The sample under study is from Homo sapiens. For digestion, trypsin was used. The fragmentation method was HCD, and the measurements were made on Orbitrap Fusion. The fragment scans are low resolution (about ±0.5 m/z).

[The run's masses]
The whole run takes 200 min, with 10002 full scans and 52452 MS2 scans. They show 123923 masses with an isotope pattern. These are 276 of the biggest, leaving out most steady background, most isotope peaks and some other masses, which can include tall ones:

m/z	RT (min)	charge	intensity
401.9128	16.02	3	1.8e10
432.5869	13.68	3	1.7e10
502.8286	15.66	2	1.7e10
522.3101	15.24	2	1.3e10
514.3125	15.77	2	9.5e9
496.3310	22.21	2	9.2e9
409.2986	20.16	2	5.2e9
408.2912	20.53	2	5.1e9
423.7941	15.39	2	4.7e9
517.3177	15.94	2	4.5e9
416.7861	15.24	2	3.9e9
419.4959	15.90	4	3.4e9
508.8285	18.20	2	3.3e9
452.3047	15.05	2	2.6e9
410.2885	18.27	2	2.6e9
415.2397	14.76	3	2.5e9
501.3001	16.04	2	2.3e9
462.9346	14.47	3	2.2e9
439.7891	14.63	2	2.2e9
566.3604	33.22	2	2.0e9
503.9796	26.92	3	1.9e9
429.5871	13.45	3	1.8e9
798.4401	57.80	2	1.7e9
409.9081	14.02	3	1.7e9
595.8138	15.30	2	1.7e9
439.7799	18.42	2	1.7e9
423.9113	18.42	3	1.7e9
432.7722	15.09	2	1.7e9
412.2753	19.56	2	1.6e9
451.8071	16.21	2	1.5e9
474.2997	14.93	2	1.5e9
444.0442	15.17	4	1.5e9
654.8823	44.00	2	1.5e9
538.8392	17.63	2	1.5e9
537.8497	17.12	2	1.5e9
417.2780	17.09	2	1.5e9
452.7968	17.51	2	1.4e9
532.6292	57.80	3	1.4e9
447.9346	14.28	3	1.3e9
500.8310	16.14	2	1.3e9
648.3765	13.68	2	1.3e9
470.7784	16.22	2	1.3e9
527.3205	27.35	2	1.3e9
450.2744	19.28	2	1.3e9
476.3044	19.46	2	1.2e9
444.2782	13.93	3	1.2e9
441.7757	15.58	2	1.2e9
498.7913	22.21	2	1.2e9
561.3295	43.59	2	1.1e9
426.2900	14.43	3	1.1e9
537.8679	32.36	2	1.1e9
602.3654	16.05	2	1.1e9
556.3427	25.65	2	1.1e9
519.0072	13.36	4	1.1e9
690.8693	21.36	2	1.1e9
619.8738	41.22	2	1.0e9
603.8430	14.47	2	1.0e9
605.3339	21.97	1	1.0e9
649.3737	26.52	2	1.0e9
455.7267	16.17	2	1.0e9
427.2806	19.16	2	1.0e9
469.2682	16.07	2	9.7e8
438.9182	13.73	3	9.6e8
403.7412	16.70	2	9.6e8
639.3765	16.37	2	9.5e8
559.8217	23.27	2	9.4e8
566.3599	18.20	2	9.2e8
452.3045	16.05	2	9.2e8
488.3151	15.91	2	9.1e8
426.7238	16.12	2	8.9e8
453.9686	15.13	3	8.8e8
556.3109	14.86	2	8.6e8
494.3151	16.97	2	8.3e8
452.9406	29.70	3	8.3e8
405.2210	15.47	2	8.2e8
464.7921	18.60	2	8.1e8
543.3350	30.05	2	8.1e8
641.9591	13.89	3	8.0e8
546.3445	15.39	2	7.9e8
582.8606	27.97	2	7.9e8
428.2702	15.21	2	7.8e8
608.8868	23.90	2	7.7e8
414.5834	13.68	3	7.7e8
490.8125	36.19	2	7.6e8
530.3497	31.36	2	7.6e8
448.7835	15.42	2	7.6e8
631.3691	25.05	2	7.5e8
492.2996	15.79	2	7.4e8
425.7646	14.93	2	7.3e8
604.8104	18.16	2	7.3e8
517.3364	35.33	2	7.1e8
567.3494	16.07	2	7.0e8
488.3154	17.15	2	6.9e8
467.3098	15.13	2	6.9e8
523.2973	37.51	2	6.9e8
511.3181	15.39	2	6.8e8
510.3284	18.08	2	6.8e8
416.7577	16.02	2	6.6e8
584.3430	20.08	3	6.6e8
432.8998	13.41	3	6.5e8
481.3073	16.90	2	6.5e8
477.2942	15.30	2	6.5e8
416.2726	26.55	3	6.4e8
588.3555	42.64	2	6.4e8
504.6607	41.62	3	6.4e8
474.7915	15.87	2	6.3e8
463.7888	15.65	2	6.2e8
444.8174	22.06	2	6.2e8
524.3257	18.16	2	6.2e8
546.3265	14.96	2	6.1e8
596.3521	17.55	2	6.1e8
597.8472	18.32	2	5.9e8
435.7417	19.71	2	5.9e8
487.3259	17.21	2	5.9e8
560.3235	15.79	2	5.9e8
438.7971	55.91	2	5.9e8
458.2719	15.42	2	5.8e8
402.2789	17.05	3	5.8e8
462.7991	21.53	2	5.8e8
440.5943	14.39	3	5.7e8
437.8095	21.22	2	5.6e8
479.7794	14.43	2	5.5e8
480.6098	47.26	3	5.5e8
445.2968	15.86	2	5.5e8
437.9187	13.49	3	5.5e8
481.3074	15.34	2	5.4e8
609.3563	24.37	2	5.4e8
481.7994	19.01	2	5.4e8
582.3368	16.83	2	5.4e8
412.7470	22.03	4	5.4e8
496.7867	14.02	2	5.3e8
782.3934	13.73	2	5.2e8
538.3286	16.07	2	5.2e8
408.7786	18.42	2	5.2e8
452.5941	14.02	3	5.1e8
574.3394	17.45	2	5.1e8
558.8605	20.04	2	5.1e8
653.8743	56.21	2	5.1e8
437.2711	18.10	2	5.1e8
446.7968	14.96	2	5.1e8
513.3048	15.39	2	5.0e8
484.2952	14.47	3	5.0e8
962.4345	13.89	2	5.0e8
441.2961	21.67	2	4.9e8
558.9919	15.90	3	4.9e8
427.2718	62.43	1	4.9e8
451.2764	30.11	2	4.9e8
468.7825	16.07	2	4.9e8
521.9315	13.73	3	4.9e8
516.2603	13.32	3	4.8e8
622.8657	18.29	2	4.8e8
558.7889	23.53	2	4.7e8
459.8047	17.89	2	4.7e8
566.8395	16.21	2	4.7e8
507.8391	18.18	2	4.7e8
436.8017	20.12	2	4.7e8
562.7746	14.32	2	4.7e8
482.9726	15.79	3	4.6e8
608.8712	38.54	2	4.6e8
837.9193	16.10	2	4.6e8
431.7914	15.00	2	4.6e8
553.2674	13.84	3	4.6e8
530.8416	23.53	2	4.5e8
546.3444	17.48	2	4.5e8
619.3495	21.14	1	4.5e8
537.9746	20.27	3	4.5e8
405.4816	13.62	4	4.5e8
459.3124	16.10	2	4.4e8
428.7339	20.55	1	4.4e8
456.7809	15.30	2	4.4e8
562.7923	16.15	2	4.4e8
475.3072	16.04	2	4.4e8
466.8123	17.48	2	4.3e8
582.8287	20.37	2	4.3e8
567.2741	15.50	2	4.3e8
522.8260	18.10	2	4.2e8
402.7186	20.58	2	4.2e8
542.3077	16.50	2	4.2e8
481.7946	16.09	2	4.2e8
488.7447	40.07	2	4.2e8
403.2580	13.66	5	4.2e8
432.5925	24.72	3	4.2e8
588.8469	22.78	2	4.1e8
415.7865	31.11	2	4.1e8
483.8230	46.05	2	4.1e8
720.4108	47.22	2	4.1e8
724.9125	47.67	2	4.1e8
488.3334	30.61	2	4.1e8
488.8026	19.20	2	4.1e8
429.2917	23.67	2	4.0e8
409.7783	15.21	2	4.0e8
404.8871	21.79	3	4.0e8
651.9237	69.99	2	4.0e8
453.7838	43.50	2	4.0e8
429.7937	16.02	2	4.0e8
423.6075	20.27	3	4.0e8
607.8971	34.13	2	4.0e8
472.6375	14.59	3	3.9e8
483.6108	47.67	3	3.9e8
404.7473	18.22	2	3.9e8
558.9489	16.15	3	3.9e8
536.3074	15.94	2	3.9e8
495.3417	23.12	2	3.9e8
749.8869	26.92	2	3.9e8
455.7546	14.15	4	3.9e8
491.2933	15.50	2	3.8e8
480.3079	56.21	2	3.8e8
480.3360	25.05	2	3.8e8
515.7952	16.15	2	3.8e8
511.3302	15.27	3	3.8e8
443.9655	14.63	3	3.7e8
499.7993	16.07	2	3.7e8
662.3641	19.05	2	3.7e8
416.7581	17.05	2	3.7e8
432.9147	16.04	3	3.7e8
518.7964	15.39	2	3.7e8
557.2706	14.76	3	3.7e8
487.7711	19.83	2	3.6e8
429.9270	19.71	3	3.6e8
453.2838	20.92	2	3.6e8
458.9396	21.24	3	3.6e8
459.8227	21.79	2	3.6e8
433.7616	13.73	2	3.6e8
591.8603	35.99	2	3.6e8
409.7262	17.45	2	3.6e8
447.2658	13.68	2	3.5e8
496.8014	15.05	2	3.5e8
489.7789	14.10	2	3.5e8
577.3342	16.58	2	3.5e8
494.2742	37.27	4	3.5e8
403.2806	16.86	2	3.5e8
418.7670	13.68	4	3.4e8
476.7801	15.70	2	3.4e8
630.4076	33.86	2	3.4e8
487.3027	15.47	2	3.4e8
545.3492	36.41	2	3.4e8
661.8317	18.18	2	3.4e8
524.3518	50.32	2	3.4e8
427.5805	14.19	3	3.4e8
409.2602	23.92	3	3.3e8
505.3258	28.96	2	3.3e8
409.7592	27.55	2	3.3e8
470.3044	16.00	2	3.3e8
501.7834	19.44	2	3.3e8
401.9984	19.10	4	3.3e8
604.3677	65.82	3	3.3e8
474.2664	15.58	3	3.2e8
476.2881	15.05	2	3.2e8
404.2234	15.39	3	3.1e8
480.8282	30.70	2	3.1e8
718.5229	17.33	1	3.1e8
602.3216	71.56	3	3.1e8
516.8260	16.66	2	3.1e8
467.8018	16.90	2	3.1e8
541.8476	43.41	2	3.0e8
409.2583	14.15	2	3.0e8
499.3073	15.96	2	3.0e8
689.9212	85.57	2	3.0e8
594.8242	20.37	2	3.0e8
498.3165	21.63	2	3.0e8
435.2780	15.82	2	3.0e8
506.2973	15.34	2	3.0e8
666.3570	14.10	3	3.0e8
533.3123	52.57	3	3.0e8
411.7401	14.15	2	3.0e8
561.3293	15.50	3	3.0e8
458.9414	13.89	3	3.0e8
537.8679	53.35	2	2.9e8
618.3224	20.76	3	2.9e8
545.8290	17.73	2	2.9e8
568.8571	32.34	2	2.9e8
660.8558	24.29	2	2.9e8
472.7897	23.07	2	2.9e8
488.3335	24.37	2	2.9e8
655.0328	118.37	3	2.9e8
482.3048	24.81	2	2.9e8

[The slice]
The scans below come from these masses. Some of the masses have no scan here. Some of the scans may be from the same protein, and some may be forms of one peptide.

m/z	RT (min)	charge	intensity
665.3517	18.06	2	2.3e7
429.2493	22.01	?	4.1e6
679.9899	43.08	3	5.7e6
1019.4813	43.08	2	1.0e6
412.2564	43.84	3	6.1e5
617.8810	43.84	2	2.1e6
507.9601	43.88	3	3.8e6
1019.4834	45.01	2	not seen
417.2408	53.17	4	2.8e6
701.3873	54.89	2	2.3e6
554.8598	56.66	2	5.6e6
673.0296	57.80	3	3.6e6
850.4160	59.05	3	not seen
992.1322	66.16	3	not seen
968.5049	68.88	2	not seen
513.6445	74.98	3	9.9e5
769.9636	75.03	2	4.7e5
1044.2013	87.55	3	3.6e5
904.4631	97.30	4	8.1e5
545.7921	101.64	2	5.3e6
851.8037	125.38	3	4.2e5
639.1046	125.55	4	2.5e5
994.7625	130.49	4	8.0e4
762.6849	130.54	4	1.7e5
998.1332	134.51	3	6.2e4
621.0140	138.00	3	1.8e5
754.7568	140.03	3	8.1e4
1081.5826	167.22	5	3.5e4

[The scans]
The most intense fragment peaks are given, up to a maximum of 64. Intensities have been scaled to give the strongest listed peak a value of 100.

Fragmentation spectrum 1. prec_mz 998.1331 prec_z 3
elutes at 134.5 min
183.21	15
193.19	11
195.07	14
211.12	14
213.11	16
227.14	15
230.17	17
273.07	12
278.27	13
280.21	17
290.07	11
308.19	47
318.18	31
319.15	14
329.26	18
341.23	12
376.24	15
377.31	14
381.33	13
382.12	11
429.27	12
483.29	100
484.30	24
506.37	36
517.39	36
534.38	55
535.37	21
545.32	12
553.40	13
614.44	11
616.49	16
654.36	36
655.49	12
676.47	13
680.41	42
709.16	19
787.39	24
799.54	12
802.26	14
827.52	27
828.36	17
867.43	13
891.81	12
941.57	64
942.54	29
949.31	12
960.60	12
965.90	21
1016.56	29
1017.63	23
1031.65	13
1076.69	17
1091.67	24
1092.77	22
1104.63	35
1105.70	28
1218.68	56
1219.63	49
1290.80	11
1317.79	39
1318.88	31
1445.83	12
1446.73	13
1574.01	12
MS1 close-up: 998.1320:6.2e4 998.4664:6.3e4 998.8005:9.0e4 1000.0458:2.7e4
Putative peptide: [+229.1629]-GDDYFNYNVQQTSTNPPLPEPGYF (99%)
From: E3 SUMO-protein ligase RanBP2 (RANBP2, P49792)
Labelled peaks: 329.26 -> y2, 483.29 -> y4, 484.30 -> y4 13C, 517.39 -> b3, 680.41 -> b4, 799.54 -> a5, 827.52 -> b5, 828.36 -> b5 13C, 941.57 -> b6, 942.54 -> b6 13C, 1016.56 -> y9, 1017.63 -> y9 13C, 1104.63 -> b7, 1105.70 -> b7 13C, 1218.68 -> b8, 1219.63 -> b8 13C, 1317.79 -> b9, 1318.88 -> b9 13C, 1445.83 -> b10, 1446.73 -> b10 13C

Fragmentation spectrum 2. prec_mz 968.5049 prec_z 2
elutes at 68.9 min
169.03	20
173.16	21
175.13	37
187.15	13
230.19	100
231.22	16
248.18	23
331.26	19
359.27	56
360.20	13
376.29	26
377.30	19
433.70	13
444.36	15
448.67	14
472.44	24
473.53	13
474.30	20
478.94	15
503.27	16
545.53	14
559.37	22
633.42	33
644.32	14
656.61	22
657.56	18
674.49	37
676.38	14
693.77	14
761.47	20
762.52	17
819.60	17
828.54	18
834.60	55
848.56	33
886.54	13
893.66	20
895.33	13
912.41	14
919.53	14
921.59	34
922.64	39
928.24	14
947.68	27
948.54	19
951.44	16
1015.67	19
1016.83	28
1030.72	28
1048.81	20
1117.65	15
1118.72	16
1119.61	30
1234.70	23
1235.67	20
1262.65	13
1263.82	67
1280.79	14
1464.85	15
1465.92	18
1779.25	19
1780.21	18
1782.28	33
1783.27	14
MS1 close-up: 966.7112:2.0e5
Putative peptide: [+229.1629]-EISDSC[+57.0215]PVYPVITAR (99%)
From: Zinc finger protein 106 (ZNF106, Q9H2Y7)
Labelled peaks: 175.13 -> y1, 331.26 -> a1, 359.27 -> b1, 360.20 -> b1 13C, 444.36 -> a2, 472.44 -> b2, 559.37 -> b3 or y5, 656.61 -> y6, 674.49 -> b4, 761.47 -> b5, 819.60 -> y7, 921.59 -> b6, 1015.67 -> y9, 1117.65 -> b8, 1262.65 -> y11 or b9-H2O, 1280.79 -> b9, 1464.85 -> y13

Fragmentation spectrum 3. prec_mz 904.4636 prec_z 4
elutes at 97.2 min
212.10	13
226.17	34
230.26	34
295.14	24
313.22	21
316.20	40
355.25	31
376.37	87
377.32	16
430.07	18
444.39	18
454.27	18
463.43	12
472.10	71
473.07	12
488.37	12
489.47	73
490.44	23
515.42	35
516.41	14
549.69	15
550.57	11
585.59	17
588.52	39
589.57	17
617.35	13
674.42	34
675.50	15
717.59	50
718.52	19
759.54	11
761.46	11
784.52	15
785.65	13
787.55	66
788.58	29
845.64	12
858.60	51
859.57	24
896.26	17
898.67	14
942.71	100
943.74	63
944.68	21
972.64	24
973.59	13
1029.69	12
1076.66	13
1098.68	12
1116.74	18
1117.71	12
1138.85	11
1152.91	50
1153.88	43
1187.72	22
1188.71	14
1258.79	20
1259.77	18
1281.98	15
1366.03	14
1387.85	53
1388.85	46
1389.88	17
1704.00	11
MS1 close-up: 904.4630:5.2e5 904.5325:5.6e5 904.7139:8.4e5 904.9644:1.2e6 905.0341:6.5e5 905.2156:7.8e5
Putative peptide: [+229.1629]-EEEGLANGSAAEPAM[+15.9949]PNTYGVEPLPQEVLK[+229.1629] (99%)
From: DNA replication licensing factor MCM2 (MCM2, P49736)
Labelled peaks: 295.14 -> y3 2+, 376.37 -> y1, 377.32 -> y1 13C, 430.07 -> b6 2+, 472.10 -> y6 2+, 488.37 -> b2, 489.47 -> y2, 490.44 -> y2 13C, 515.42 -> b8 2+, 588.52 -> y3, 589.57 -> y3 13C, 617.35 -> b3, 674.42 -> b4, 675.50 -> b4 13C, 717.59 -> y4, 718.52 -> y4 13C, 759.54 -> a5, 787.55 -> b5, 788.58 -> b5 13C, 845.64 -> y5, 858.60 -> b6, 859.57 -> b6 13C, 942.71 -> y6, 943.74 -> y6 13C, 972.64 -> b7, 973.59 -> b7 13C, 1029.69 -> b8, 1098.68 -> b9-H2O, 1116.74 -> b9, 1117.71 -> b9 13C, 1152.91 -> y8, 1153.88 -> y8 13C, 1187.72 -> b10, 1188.71 -> b10 13C, 1258.79 -> b11, 1259.77 -> b11 13C, 1281.98 -> y9, 1387.85 -> b12, 1388.85 -> b12 13C

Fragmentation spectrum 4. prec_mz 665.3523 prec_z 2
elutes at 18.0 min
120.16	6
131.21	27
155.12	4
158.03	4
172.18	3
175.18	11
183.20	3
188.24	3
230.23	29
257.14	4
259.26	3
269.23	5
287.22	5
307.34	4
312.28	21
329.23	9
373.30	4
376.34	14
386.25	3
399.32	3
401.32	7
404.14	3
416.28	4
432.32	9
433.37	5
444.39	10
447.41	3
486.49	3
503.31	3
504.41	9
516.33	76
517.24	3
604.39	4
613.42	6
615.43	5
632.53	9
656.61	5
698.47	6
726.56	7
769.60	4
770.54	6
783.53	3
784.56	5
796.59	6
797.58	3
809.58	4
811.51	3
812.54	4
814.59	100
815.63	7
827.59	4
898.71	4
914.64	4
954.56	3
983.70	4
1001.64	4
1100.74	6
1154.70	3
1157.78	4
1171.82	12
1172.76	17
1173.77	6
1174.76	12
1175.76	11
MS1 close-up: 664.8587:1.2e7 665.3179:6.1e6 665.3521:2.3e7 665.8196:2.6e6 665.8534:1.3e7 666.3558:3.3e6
Putative peptide: [+229.1629]-GNDPLTSSPGR (99%)
From: DNA replication licensing factor MCM2 (MCM2, P49736)
Labelled peaks: 175.18 -> y1, 259.26 -> a1, 287.22 -> b1, 312.28 -> y3-NH3, 329.23 -> y3, 373.30 -> a2, 401.32 -> b2, 416.28 -> y4, 503.31 -> y5, 516.33 -> b3, 517.24 -> b3 13C, 604.39 -> y6, 613.42 -> b4, 698.47 -> a5, 726.56 -> b5, 796.59 -> y8-H2O, 809.58 -> b6-H2O, 814.59 -> y8, 815.63 -> y8 13C, 827.59 -> b6, 914.64 -> b7, 983.70 -> b8-H2O, 1001.64 -> b8

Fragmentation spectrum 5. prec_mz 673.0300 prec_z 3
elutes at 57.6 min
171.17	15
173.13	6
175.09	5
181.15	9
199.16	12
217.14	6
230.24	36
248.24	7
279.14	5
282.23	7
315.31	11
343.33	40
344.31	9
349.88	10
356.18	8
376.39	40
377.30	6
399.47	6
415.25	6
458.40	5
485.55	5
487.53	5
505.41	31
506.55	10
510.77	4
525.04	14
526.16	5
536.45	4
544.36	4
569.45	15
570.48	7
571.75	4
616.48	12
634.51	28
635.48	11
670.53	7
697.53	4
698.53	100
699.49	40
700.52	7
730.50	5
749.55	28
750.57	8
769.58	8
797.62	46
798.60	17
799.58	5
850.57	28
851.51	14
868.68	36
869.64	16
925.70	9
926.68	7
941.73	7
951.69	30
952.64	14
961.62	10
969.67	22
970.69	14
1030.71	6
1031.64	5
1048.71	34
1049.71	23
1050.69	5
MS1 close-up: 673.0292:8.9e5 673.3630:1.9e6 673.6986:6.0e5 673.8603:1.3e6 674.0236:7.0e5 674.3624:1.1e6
Putative peptide: [+229.1629]-LPEEVATPTTDEEK[+229.1629] (99%)
From: DNA-directed RNA polymerase I subunit RPA1 (POLR1A, O95602)
Labelled peaks: 315.31 -> a1, 343.33 -> b1, 349.88 -> b4 2+, 376.39 -> y1, 377.30 -> y1 13C, 485.55 -> b7 2+, 487.53 -> y2-H2O, 505.41 -> y2, 506.55 -> y2 13C, 525.04 -> y7 2+ or b8-H2O 2+, 569.45 -> b3, 570.48 -> b3 13C, 616.48 -> y3-H2O, 634.51 -> y3, 635.48 -> y3 13C, 670.53 -> a4, 698.53 -> b4, 699.49 -> b4 13C, 749.55 -> y4, 750.57 -> y4 13C, 769.58 -> a5, 797.62 -> b5, 798.60 -> b5 13C, 850.57 -> y5, 851.51 -> y5 13C, 868.68 -> b6, 869.64 -> b6 13C, 951.69 -> y6, 952.64 -> y6 13C, 969.67 -> b7, 970.69 -> b7 13C, 1048.71 -> y7, 1049.71 -> y7 13C

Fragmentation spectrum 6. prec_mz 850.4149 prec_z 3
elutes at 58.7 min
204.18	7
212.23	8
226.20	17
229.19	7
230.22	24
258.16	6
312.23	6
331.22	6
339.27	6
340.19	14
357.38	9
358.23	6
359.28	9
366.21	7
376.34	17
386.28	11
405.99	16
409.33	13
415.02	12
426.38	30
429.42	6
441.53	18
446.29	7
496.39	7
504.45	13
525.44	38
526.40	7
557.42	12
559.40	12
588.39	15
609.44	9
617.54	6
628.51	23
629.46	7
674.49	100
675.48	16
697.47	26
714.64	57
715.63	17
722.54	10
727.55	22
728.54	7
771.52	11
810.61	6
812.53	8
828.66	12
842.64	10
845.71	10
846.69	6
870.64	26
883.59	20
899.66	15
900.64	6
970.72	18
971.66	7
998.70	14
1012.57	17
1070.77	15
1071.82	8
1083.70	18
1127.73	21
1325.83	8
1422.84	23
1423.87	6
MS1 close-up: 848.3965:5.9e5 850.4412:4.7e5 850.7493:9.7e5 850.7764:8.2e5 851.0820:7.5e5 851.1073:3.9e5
Putative peptide: [+229.1629]-ESLDPVQEPGGQAEADGDVPGPR (99%)
From: Cell growth regulator with EF hand domain protein 1 (CGREF1, Q99674)
Labelled peaks: 312.23 -> y3-NH3, 359.28 -> b1, 409.33 -> y4-NH3, 426.38 -> y4, 446.29 -> b2, 525.44 -> y5, 526.40 -> y5 13C, 559.40 -> b3, 674.49 -> b4, 675.48 -> b4 13C, 697.47 -> y7, 771.52 -> b5, 812.53 -> y8, 842.64 -> a6, 870.64 -> b6, 883.59 -> y9, 970.72 -> a7, 998.70 -> b7, 1012.57 -> y10, 1083.70 -> y11, 1127.73 -> b8, 1325.83 -> y14, 1422.84 -> y15, 1423.87 -> y15 13C

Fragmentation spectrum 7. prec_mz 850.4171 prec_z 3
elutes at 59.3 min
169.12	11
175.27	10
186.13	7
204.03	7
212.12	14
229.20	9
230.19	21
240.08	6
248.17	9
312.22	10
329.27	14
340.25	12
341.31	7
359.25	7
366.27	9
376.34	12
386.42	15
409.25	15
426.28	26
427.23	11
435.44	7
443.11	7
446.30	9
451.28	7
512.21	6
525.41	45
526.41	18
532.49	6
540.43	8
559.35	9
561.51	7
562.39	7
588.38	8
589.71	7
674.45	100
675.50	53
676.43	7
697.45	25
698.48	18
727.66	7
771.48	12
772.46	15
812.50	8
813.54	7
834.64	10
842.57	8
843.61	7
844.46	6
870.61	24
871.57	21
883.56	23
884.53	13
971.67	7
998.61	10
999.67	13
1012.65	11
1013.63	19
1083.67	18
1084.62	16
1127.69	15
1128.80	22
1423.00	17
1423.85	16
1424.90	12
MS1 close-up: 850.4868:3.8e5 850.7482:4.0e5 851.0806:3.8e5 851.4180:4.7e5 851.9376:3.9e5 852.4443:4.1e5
The same precursor as scan 6. Recurring here: that scan's b8, y4, y5, y7, y8, y9, y10 and y11.
Putative peptide: [+229.1629]-ESLDPVQEPGGQAEADGDVPGPR (99%)
From: Cell growth regulator with EF hand domain protein 1 (CGREF1, Q99674)
Labelled peaks: 175.27 -> y1, 312.22 -> y3-NH3, 329.27 -> y3, 359.25 -> b1, 386.42 -> b5 2+, 426.28 -> y4, 446.30 -> b2, 525.41 -> y5, 526.41 -> y5 13C, 559.35 -> b3, 674.45 -> b4, 675.50 -> b4 13C, 697.45 -> y7, 771.48 -> b5, 812.50 -> y8, 842.57 -> a6, 870.61 -> b6, 883.56 -> y9, 884.53 -> y9 13C, 998.61 -> b7, 1012.65 -> y10, 1083.67 -> y11, 1084.62 -> y11 13C, 1127.69 -> b8

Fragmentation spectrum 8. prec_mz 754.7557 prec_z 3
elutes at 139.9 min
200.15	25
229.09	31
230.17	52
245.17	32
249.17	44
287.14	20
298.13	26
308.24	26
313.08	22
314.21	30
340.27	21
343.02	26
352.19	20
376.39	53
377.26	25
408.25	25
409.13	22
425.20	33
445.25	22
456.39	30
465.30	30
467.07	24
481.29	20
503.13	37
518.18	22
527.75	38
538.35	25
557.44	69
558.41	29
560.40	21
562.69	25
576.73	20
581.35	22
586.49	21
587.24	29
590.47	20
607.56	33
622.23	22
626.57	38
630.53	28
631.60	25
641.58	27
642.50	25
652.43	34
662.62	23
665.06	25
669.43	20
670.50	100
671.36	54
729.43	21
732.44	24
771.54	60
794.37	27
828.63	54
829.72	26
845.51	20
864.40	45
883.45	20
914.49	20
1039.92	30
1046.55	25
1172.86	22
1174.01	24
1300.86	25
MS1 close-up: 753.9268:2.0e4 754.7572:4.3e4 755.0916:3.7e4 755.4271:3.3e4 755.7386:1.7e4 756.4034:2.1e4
Putative peptide: [+229.1629]-IITITGTQDQIQNAQYLL (99%)
From: Heterogeneous nuclear ribonucleoprotein K (HNRNPK, P61978)
Labelled peaks: 245.17 -> y2, 408.25 -> y3, 456.39 -> b2, 557.44 -> b3, 558.41 -> b3 13C, 607.56 -> y5, 670.50 -> b4, 671.36 -> b4 13C, 771.54 -> b5 or b12 2+, 828.63 -> b6 or b13 2+, 864.40 -> b14 2+, 1172.86 -> b9, 1300.86 -> b10

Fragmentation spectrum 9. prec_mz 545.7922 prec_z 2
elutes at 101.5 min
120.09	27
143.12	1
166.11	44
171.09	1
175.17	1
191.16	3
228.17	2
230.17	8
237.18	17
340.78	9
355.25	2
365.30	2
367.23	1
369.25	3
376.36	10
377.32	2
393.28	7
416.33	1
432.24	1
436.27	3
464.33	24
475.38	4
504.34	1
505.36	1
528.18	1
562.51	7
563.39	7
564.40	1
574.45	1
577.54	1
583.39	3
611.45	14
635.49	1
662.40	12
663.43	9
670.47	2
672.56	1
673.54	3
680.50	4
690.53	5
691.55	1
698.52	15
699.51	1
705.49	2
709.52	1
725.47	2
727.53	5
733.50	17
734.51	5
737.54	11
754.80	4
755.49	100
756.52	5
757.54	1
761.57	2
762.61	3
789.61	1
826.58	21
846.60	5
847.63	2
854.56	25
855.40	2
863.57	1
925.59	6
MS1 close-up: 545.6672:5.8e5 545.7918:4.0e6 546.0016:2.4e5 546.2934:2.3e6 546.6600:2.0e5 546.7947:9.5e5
Putative peptide: [+229.1629]-YAFSGVAF (98%)
From: Thymidylate kinase (DTYMK, P23919)
Labelled peaks: 120.09 -> imm. F, 166.11 -> y1, 237.18 -> y2, 436.27 -> a2, 464.33 -> b2, 583.39 -> a3, 611.45 -> b3, 670.47 -> a4, 698.52 -> y7 or b4, 727.53 -> a5, 737.54 -> b5-H2O, 755.49 -> b5, 756.52 -> b5 13C, 826.58 -> a6, 854.56 -> b6, 855.40 -> b6 13C, 925.59 -> b7

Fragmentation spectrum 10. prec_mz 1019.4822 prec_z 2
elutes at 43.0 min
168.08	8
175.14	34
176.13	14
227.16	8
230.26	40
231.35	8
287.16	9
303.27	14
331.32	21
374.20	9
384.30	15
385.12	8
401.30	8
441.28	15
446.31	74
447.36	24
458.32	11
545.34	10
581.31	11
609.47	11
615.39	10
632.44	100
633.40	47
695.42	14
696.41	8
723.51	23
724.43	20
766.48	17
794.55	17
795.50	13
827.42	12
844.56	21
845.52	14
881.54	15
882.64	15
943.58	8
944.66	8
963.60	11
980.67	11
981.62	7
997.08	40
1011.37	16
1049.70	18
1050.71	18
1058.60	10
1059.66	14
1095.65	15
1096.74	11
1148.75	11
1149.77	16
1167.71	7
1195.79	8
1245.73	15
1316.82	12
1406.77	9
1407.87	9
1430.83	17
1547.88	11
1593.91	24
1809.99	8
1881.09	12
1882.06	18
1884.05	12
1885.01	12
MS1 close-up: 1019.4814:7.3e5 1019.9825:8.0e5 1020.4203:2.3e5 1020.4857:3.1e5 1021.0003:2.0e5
Putative peptide: [+229.1629]-TDYNASVS[+27.9949]VPDSSGPER (90%)
From: Heterogeneous nuclear ribonucleoprotein K (HNRNPK, P61978)
Labelled peaks: 175.14 -> y1, 287.16 -> y2-NH3, 303.27 -> a1, 331.32 -> b1, 384.30 -> y3-NH3, 401.30 -> y3, 441.28 -> y4-NH3, 446.31 -> b2, 447.36 -> b2 13C, 458.32 -> y4, 545.34 -> y5, 581.31 -> a3, 609.47 -> b3, 615.39 -> y6-NH3, 632.44 -> y6, 633.40 -> y6 13C, 695.42 -> a4, 723.51 -> b4, 766.48 -> a5, 794.55 -> b5, 827.42 -> y8-NH3, 844.56 -> y8, 845.52 -> y8 13C, 881.54 -> b6, 943.58 -> y9, 963.60 -> b7-NH3, 980.67 -> b7, 981.62 -> b7 13C, 1058.60 -> y10, 1095.65 -> b8, 1096.74 -> b8 13C, 1406.77 -> b11, 1407.87 -> b11 13C

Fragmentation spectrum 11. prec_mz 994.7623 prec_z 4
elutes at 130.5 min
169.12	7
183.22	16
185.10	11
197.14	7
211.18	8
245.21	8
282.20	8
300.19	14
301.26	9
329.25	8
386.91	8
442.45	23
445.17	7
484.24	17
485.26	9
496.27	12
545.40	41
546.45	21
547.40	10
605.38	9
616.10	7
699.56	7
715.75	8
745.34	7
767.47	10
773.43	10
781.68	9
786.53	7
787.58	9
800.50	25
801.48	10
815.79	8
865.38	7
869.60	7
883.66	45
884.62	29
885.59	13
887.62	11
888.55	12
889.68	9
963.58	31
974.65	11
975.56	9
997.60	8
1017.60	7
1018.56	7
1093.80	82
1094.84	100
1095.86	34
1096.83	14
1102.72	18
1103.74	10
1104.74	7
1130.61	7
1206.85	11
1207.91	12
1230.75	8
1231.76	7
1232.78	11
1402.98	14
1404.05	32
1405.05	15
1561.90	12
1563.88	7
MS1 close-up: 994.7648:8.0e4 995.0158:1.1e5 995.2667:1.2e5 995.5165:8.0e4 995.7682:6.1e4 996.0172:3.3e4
Putative peptide: [+229.1629]-VSEPGTSSQQSDEILSESPSPSDPVLPLPALIQEGR (99%)
From: Sp110 nuclear body protein (SP110, Q9HB58)
Labelled peaks: 245.21 -> y4 2+, 329.25 -> b1, 442.45 -> y8 2+, 545.40 -> b3, 616.10 -> b10 2+, 699.56 -> b5, 781.68 -> b13 2+, 786.53 -> y7, 800.50 -> b6, 801.48 -> b6 13C, 869.60 -> b7-H2O, 883.66 -> y8, 884.62 -> y8 13C, 887.62 -> b7, 974.65 -> b8, 1093.80 -> y10, 1094.84 -> b19 2+, 1102.72 -> b9, 1103.74 -> b9 13C, 1206.85 -> y11, 1230.75 -> b10, 1231.76 -> b10 13C, 1402.98 -> y13, 1561.90 -> b13

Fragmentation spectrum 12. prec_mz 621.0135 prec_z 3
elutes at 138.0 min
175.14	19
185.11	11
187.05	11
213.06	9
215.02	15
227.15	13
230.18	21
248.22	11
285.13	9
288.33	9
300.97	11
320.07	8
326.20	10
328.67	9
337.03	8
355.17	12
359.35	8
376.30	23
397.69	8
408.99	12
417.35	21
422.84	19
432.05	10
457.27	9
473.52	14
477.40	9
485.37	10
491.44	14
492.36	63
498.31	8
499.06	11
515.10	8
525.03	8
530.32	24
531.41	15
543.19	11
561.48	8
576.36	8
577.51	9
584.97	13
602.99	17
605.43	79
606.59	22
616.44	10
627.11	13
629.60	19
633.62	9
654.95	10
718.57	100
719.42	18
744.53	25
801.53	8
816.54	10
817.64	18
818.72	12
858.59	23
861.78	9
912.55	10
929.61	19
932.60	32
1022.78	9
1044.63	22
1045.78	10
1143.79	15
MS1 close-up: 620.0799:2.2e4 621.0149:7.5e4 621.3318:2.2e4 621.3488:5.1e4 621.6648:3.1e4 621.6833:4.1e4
Putative peptide: [+229.1629]-FDLLVDANDVILER (99%)
From: Exosome complex component 10 (EXOSC10, Q01780)
Labelled peaks: 175.14 -> y1, 417.35 -> y3, 492.36 -> b2, 530.32 -> y4, 577.51 -> a3, 605.43 -> b3, 606.59 -> b3 13C, 718.57 -> b4, 719.42 -> b4 13C, 744.53 -> y6, 817.64 -> b5, 818.72 -> b5 13C, 858.59 -> y7, 912.55 -> y8-NH3, 929.61 -> y8, 932.60 -> b6, 1044.63 -> y9, 1045.78 -> y9 13C, 1143.79 -> y10

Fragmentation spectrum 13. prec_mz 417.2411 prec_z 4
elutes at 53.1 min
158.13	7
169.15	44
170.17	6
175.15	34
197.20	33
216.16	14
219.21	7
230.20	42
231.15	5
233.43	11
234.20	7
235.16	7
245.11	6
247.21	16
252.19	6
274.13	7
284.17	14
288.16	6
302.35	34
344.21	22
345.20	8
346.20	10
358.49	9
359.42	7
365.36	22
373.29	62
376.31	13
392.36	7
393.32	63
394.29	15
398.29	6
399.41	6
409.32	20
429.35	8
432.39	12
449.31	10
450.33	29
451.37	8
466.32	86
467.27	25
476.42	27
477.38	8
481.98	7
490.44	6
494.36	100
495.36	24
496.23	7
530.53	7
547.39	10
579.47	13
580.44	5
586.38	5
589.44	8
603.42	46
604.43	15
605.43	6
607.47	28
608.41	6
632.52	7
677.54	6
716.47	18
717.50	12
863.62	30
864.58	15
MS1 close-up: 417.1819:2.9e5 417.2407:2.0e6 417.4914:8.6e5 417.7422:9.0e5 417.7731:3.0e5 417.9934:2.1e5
Putative peptide: [+229.1629]-YTLPVFLHGPHR (99%)
From: Mitochondrial coenzyme A diphosphatase NUDT8 (NUDT8, Q8WV74)
Labelled peaks: 158.13 -> y1-NH3, 175.15 -> y1, 197.20 -> b1 2+, 302.35 -> y5 2+, 365.36 -> a1, 393.32 -> b1, 394.29 -> b1 13C, 409.32 -> y3, 432.39 -> y7 2+, 449.31 -> y4-NH3, 466.32 -> y4, 467.27 -> y4 13C, 481.98 -> y8 2+, 494.36 -> b2, 495.36 -> b2 13C, 530.53 -> y9 2+, 579.47 -> a3, 586.38 -> y5-NH3, 589.44 -> b3-H2O, 603.42 -> y5, 604.43 -> y5 13C, 607.47 -> b3, 608.41 -> b3 13C, 716.47 -> y6, 863.62 -> y7, 864.58 -> y7 13C

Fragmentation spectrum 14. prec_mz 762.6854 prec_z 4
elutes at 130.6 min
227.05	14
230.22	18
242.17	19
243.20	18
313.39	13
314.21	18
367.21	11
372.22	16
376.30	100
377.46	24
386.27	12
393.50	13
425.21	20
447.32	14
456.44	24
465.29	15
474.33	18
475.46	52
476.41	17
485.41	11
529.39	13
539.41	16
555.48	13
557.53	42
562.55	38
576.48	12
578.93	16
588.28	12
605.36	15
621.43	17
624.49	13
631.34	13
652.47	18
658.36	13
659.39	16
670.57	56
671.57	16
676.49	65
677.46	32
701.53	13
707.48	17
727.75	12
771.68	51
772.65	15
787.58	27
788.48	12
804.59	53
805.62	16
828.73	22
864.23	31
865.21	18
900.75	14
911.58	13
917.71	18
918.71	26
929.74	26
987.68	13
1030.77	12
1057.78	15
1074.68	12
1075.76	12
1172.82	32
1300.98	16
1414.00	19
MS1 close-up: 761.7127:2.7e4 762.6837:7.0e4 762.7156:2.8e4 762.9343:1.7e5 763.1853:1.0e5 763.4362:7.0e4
Against scan 8, this peptide measures about 785.47 Da heavier. The peaks in common include that scan's b2, b3, b4, b9, b10 and b14 2+. Moved by the same mass: that scan's y2 to 1030.77 (y7 here).
Putative peptide: [+229.1629]-IITITGTQDQIQNAQYLLQNSVK[+229.1629] (99%)
From: Heterogeneous nuclear ribonucleoprotein K (HNRNPK, P61978)
Labelled peaks: 376.30 -> y1, 377.46 -> y1 13C, 456.44 -> b2, 475.46 -> y2, 476.41 -> y2 13C, 539.41 -> b3-H2O, 557.53 -> b3, 562.55 -> y3, 670.57 -> b4, 671.57 -> b4 13C, 676.49 -> y4, 677.46 -> y4 13C, 707.48 -> b11 2+, 771.68 -> b5 or b12 2+, 787.58 -> y5-NH3, 788.48 -> y5-NH3 13C, 804.59 -> y5, 805.62 -> y5 13C, 828.73 -> b6 or b13 2+, 864.23 -> b14 2+, 917.71 -> y6, 929.74 -> b7, 1030.77 -> y7, 1057.78 -> b8, 1172.82 -> b9, 1300.98 -> b10, 1414.00 -> b11

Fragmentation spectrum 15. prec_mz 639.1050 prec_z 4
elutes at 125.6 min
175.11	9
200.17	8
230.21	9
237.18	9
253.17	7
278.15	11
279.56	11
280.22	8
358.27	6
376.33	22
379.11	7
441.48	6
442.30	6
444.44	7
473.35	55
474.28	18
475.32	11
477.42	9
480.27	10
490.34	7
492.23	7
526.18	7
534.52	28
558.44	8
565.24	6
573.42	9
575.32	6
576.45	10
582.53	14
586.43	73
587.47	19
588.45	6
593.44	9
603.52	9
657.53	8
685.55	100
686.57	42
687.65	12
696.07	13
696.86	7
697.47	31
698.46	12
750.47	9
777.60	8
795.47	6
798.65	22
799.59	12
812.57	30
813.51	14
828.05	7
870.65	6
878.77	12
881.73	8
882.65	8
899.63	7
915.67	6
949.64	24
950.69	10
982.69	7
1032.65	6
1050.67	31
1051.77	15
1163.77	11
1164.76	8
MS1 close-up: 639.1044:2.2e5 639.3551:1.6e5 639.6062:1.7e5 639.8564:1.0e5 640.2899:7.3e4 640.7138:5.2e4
Putative peptide: [+229.1629]-QDIVLTTYNILTHDYGTK[+229.1629] (99%)
From: Helicase-like transcription factor (HLTF, Q14527)
Labelled peaks: 358.27 -> b1, 376.33 -> y1, 473.35 -> b2, 474.28 -> b2 13C, 477.42 -> y2, 534.52 -> y3, 558.44 -> a3, 582.53 -> y8 2+ or b8 2+, 586.43 -> b3, 587.47 -> b3 13C, 657.53 -> a4, 685.55 -> b4, 686.57 -> b4 13C, 696.07 -> y10 2+ or b10 2+, 697.47 -> y4, 698.46 -> y4 13C, 777.60 -> y11 2+, 795.47 -> y5-NH3, 798.65 -> b5, 799.59 -> b5 13C, 812.57 -> y5, 813.51 -> y5 13C, 828.05 -> y12 2+, 878.77 -> y13 2+, 881.73 -> b6-H2O, 899.63 -> b6, 949.64 -> y6, 950.69 -> y6 13C, 982.69 -> b7-H2O, 1050.67 -> y7, 1051.77 -> y7 13C, 1163.77 -> y8 or b8

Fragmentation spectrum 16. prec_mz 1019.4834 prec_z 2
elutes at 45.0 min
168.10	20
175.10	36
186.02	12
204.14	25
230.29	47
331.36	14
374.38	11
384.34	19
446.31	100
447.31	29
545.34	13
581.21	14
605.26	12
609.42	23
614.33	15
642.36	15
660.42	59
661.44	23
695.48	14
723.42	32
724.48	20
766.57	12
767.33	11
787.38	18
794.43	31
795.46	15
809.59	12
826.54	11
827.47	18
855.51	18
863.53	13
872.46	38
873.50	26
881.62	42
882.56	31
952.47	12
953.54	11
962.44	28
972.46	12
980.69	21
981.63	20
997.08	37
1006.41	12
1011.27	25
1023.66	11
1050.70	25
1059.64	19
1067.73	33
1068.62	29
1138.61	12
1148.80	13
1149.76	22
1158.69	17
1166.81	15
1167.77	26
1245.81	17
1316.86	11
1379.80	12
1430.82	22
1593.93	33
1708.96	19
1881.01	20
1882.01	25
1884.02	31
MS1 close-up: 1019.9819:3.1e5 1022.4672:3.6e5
Same precursor as scan 10, but 2 min later. A modification may sit on another residue here, which would move the fragments between the two sites. Recurring here: that scan's b2, b3, b4, b5, b6, b7, y1 and y5.
Putative peptide: [+229.1629]-TDYNASVSVPDS[+27.9949]SGPER (75%); [+229.1629]-TDYNASVSVPDSS[+27.9949]GPER (15%)
Localization is not certain.
From: Heterogeneous nuclear ribonucleoprotein K (HNRNPK, P61978)
Labelled peaks under the best match: 175.10 -> y1, 331.36 -> b1, 384.34 -> y3-NH3, 446.31 -> b2, 447.31 -> b2 13C, 545.34 -> y5, 609.42 -> b3, 642.36 -> y6-H2O, 660.42 -> y6, 661.44 -> y6 13C, 695.48 -> a4, 723.42 -> b4, 794.43 -> b5, 795.46 -> b5 13C, 855.51 -> y8-NH3, 863.53 -> b6-H2O, 872.46 -> y8, 873.50 -> y8 13C, 881.62 -> b6, 882.56 -> b6 13C, 952.47 -> a7, 962.44 -> b7-H2O, 980.69 -> b7, 1067.73 -> b8, 1166.81 -> b9

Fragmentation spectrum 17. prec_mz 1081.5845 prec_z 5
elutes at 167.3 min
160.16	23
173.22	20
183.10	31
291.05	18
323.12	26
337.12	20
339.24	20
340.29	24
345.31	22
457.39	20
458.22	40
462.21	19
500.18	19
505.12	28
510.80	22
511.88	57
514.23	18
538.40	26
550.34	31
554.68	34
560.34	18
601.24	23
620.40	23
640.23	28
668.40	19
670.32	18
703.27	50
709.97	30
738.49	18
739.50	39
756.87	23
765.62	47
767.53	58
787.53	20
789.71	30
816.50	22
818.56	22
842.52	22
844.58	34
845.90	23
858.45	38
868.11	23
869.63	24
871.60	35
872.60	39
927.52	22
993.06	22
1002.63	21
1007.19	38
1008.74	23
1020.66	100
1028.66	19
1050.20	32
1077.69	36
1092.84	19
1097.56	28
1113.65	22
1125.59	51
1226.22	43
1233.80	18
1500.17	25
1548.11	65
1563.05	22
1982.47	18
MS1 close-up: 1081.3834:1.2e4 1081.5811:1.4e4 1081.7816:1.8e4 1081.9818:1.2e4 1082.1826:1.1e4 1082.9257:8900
Putative peptide: none found

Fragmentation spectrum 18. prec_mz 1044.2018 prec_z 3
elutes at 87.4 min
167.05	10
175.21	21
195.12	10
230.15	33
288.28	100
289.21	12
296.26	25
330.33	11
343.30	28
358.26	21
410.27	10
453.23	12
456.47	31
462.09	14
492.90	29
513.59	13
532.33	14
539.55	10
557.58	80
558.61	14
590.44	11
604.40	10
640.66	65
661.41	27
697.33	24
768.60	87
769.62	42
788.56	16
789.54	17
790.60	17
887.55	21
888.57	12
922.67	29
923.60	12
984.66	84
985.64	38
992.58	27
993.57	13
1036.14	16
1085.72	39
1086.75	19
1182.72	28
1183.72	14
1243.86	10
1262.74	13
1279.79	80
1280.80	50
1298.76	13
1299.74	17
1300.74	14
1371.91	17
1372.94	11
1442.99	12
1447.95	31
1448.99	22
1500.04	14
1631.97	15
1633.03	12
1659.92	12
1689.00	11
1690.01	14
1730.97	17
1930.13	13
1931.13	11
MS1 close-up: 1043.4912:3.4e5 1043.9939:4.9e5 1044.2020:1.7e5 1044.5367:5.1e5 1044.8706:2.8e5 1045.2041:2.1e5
Putative peptide: [+229.1629]-LLTPNPGYGTQAGPSPAPPTPPEEEDLR (99%)
From: Mucolipin-1 (MCOLN1, Q9GZU1)
Labelled peaks: 175.21 -> y1, 288.28 -> y2, 343.30 -> b1, 456.47 -> b2, 462.09 -> b7 2+, 492.90 -> y8 2+, 532.33 -> y4, 539.55 -> b3-H2O, 557.58 -> b3, 558.61 -> b3 13C, 640.66 -> y11 2+, 661.41 -> y5, 768.60 -> b5, 769.62 -> b5 13C, 887.55 -> y7, 888.57 -> y7 13C, 922.67 -> b7, 923.60 -> b7 13C, 984.66 -> y8, 985.64 -> y8 13C, 1085.72 -> b8 or y9, 1182.72 -> y10, 1183.72 -> y10 13C, 1243.86 -> b10, 1262.74 -> y11-NH3, 1279.79 -> y11, 1280.80 -> y11 13C, 1371.91 -> b11, 1372.94 -> b11 13C, 1442.99 -> b12, 1447.95 -> y13, 1448.99 -> y13 13C, 1500.04 -> b13, 1631.97 -> y15, 1633.03 -> y15 13C, 1689.00 -> y16

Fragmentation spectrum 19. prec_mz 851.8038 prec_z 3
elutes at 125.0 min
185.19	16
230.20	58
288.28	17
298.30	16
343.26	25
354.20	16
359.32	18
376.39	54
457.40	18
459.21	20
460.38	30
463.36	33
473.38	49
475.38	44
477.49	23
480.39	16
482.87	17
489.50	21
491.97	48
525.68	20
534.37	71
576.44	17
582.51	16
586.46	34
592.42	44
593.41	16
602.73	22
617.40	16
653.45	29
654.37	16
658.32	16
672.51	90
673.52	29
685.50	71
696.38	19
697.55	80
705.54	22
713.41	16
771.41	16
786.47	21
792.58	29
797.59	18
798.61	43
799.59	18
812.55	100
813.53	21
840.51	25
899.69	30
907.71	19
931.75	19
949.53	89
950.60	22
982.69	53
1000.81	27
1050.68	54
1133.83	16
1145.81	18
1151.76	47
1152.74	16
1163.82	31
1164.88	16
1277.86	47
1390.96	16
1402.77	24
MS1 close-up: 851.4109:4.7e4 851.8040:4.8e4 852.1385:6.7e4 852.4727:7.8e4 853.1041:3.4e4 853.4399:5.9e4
Same neutral mass as scan 15, at another charge. Shared peaks include that scan's b6, y1, y2, y3, y4, y5, y6 and y7.
Putative peptide: [+229.1629]-QDIVLTTYNILTHDYGTK[+229.1629] (99%)
From: Helicase-like transcription factor (HLTF, Q14527)
Labelled peaks: 359.32 -> y1-NH3, 376.39 -> y1, 460.38 -> y2-NH3, 473.38 -> b2, 475.38 -> y6 2+, 477.49 -> y2, 534.37 -> y3, 582.51 -> y8 2+ or b8 2+, 586.46 -> b3, 685.50 -> b4, 697.55 -> y4, 798.61 -> b5, 799.59 -> b5 13C, 812.55 -> y5, 813.53 -> y5 13C, 899.69 -> b6, 949.53 -> y6, 950.60 -> y6 13C, 982.69 -> b7-H2O, 1000.81 -> b7, 1050.68 -> y7, 1145.81 -> b8-H2O or y8-H2O, 1163.82 -> b8 or y8, 1277.86 -> b9, 1390.96 -> y10 or b10

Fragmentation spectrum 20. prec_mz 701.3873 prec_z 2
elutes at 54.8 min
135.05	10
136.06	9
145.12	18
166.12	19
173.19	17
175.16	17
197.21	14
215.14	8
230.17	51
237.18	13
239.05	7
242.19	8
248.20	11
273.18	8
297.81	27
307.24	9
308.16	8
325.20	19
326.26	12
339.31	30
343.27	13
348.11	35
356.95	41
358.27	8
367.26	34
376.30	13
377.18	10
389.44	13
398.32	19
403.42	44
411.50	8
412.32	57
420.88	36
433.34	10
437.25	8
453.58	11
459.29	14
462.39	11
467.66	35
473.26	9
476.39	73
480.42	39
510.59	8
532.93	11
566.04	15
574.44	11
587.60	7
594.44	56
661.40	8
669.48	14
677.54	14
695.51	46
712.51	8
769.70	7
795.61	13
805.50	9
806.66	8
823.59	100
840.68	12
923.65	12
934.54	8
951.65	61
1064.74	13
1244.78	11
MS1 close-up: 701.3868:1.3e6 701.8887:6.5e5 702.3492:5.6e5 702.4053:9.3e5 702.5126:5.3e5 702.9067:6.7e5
Putative peptide: [+229.1629]-HLNTQQLTAF (99%)
From: Exosome complex component 10 (EXOSC10, Q01780)
Labelled peaks: 166.12 -> y1, 237.18 -> y2, 339.31 -> a1, 367.26 -> b1, 412.32 -> b5 2+, 433.34 -> y4-H2O, 462.39 -> b2-H2O, 476.39 -> b6 2+, 480.42 -> b2, 532.93 -> b7 2+, 594.44 -> b3, 677.54 -> b4-H2O, 695.51 -> b4, 805.50 -> b5-H2O, 823.59 -> b5, 923.65 -> a6, 934.54 -> b6-NH3, 951.65 -> b6, 1064.74 -> b7

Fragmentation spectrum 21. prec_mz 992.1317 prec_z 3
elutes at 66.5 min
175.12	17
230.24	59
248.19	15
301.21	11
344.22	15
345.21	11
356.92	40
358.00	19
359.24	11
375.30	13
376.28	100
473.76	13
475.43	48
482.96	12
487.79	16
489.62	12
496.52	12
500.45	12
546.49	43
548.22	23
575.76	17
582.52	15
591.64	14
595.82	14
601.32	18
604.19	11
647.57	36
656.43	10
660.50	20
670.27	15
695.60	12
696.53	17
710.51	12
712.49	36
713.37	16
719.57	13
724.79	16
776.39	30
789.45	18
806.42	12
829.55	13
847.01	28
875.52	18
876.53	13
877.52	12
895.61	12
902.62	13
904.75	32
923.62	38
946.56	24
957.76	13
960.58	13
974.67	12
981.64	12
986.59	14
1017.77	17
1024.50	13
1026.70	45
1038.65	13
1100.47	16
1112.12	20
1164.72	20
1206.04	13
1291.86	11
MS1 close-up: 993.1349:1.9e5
Putative peptide: [+229.1629]-NRPDYVSEEEEDDEDFETAVK[+229.1629] (99%)
From: E3 SUMO-protein ligase RanBP2 (RANBP2, P49792)
Labelled peaks: 344.22 -> b1, 356.92 -> b4 2+, 376.28 -> y1, 475.43 -> y2, 487.79 -> b6 2+, 500.45 -> b2, 546.49 -> y3, 595.82 -> b8 2+, 647.57 -> y4, 660.50 -> b9 2+, 712.49 -> b4, 713.37 -> b4 13C, 724.79 -> b10 2+, 776.39 -> y5, 789.45 -> b11 2+, 847.01 -> b12 2+, 875.52 -> b5, 876.53 -> b5 13C, 895.61 -> b13-H2O 2+, 904.75 -> b13 2+, 923.62 -> y6, 946.56 -> a6, 957.76 -> y14 2+, 974.67 -> b6, 1026.70 -> b15 2+, 1038.65 -> y7, 1164.72 -> b17 2+, 1206.04 -> b18-H2O 2+

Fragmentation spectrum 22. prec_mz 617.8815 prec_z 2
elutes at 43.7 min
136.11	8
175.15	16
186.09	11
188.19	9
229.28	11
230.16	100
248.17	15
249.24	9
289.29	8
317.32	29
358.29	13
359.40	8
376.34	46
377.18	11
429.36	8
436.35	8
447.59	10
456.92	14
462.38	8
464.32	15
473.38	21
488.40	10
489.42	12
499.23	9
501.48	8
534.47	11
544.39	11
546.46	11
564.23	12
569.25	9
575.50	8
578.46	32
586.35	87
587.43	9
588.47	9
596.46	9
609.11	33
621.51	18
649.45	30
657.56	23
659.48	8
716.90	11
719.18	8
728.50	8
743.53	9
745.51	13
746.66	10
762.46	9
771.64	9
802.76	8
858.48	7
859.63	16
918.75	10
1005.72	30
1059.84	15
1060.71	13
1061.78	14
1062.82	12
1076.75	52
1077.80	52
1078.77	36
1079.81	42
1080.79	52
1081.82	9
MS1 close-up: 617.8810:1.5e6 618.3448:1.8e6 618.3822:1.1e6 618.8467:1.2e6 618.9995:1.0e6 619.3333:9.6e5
Putative peptide: [+229.1629]-SFNAPLK[+229.1629] (99%)
From: E3 SUMO-protein ligase RanBP2 (RANBP2, P49792) (or a close relative)
Labelled peaks: 289.29 -> a1, 317.32 -> b1, 358.29 -> y1-H2O, 376.34 -> y1, 377.18 -> y1 13C, 436.35 -> a2, 464.32 -> b2, 489.42 -> y2, 578.46 -> b3, 586.35 -> y3, 587.43 -> y3 13C, 609.11 -> precursor-H2O 2+, 649.45 -> b4, 657.56 -> y4, 728.50 -> b5-H2O, 771.64 -> y5, 859.63 -> b6, 918.75 -> y6

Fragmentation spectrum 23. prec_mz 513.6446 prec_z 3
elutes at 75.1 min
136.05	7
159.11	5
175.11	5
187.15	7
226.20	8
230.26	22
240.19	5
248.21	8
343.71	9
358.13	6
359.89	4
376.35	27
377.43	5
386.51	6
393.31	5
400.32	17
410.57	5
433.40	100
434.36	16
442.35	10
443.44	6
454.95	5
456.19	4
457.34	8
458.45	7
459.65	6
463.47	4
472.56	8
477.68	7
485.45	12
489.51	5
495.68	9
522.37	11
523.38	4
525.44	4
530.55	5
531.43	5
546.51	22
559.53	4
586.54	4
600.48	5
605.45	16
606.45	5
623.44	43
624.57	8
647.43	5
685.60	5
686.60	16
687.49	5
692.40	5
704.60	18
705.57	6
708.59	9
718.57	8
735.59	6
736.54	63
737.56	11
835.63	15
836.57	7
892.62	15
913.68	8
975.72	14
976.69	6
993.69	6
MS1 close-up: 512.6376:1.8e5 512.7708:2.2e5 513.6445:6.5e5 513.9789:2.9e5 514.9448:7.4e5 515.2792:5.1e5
Putative peptide: [+229.1629]-YETLVGTIGK[+229.1629] (99%)
From: M-phase phosphoprotein 6 (MPHOSPH6, Q99547)
Labelled peaks: 376.35 -> y1, 377.43 -> y1 13C, 393.31 -> b1, 433.40 -> y2, 434.36 -> y2 13C, 522.37 -> b2, 523.38 -> b2 13C, 546.51 -> y3, 605.45 -> b3-H2O, 606.45 -> b3-H2O 13C, 623.44 -> b3, 624.57 -> b3 13C, 686.60 -> y5-H2O, 687.49 -> y5-H2O 13C, 704.60 -> y5, 705.57 -> y5 13C, 708.59 -> a4, 718.57 -> b4-H2O, 736.54 -> b4, 737.56 -> b4 13C, 835.63 -> b5, 836.57 -> b5 13C, 892.62 -> b6, 975.72 -> b7-H2O, 976.69 -> b7-H2O 13C, 993.69 -> b7

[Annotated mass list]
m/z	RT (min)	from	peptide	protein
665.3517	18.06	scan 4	[+229.1629]-GNDPLTSSPGR	MCM2
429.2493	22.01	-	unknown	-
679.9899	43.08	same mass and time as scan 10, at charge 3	[+229.1629]-TDYNASVS[+27.9949]VPDSSGPER	HNRNPK
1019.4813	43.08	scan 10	[+229.1629]-TDYNASVS[+27.9949]VPDSSGPER	HNRNPK
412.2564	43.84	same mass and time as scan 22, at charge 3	[+229.1629]-SFNAPLK[+229.1629]	RANBP2 (or a close relative)
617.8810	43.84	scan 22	[+229.1629]-SFNAPLK[+229.1629]	RANBP2 (or a close relative)
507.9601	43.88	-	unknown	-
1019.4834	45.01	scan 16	[+229.1629]-TDYNASVSVPDS[+27.9949]SGPER (site uncertain)	HNRNPK
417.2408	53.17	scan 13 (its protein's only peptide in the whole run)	[+229.1629]-YTLPVFLHGPHR	NUDT8 (rests on one peptide)
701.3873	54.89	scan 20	[+229.1629]-HLNTQQLTAF	EXOSC10
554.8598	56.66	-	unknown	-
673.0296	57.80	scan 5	[+229.1629]-LPEEVATPTTDEEK[+229.1629]	POLR1A
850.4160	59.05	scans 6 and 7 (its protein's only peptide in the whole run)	[+229.1629]-ESLDPVQEPGGQAEADGDVPGPR	CGREF1 (rests on one peptide)
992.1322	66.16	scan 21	[+229.1629]-NRPDYVSEEEEDDEDFETAVK[+229.1629]	RANBP2
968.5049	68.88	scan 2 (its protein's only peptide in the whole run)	[+229.1629]-EISDSC[+57.0215]PVYPVITAR	ZNF106 (rests on one peptide)
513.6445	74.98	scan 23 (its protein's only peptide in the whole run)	[+229.1629]-YETLVGTIGK[+229.1629]	MPHOSPH6 (rests on one peptide)
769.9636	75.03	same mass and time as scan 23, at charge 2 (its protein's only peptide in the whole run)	[+229.1629]-YETLVGTIGK[+229.1629]	MPHOSPH6 (rests on one peptide)
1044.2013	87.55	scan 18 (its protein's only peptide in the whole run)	[+229.1629]-LLTPNPGYGTQAGPSPAPPTPPEEEDLR	MCOLN1 (rests on one peptide)
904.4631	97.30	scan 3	[+229.1629]-EEEGLANGSAAEPAM[+15.9949]PNTYGVEPLPQEVLK[+229.1629]	MCM2
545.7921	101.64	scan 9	[+229.1629]-YAFSGVAF	DTYMK
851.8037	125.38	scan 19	[+229.1629]-QDIVLTTYNILTHDYGTK[+229.1629]	HLTF
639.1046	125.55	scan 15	[+229.1629]-QDIVLTTYNILTHDYGTK[+229.1629]	HLTF
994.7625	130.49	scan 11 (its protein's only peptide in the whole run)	[+229.1629]-VSEPGTSSQQSDEILSESPSPSDPVLPLPALIQEGR	SP110 (rests on one peptide)
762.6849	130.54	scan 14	[+229.1629]-IITITGTQDQIQNAQYLLQNSVK[+229.1629]	HNRNPK
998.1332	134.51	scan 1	[+229.1629]-GDDYFNYNVQQTSTNPPLPEPGYF	RANBP2
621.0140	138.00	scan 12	[+229.1629]-FDLLVDANDVILER	EXOSC10
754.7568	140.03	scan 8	[+229.1629]-IITITGTQDQIQNAQYLL	HNRNPK
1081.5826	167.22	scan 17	unknown	-

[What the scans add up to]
- Scans 1, 21 and 22: 3 peptides of E3 SUMO-protein ligase RanBP2 (RANBP2, P49792). These scans cover residues 958-981, 2548-2554 and 2662-2682 of its 3224 residues. 1 of the peptides could also come from a close relative.
- Scans 3 and 4: 2 peptides of DNA replication licensing factor MCM2 (MCM2, P49736). These scans cover residues 20-30 and 692-721 of its 904 residues.
- Scans 8, 10, 14 and 16: 3 peptides of Heterogeneous nuclear ribonucleoprotein K (HNRNPK, P61978). These scans cover residues 70-86 and 434-456 of its 463 residues.
- Scans 12 and 20: 2 peptides of Exosome complex component 10 (EXOSC10, Q01780). These scans cover residues 110-123 and 501-510 of its 885 residues.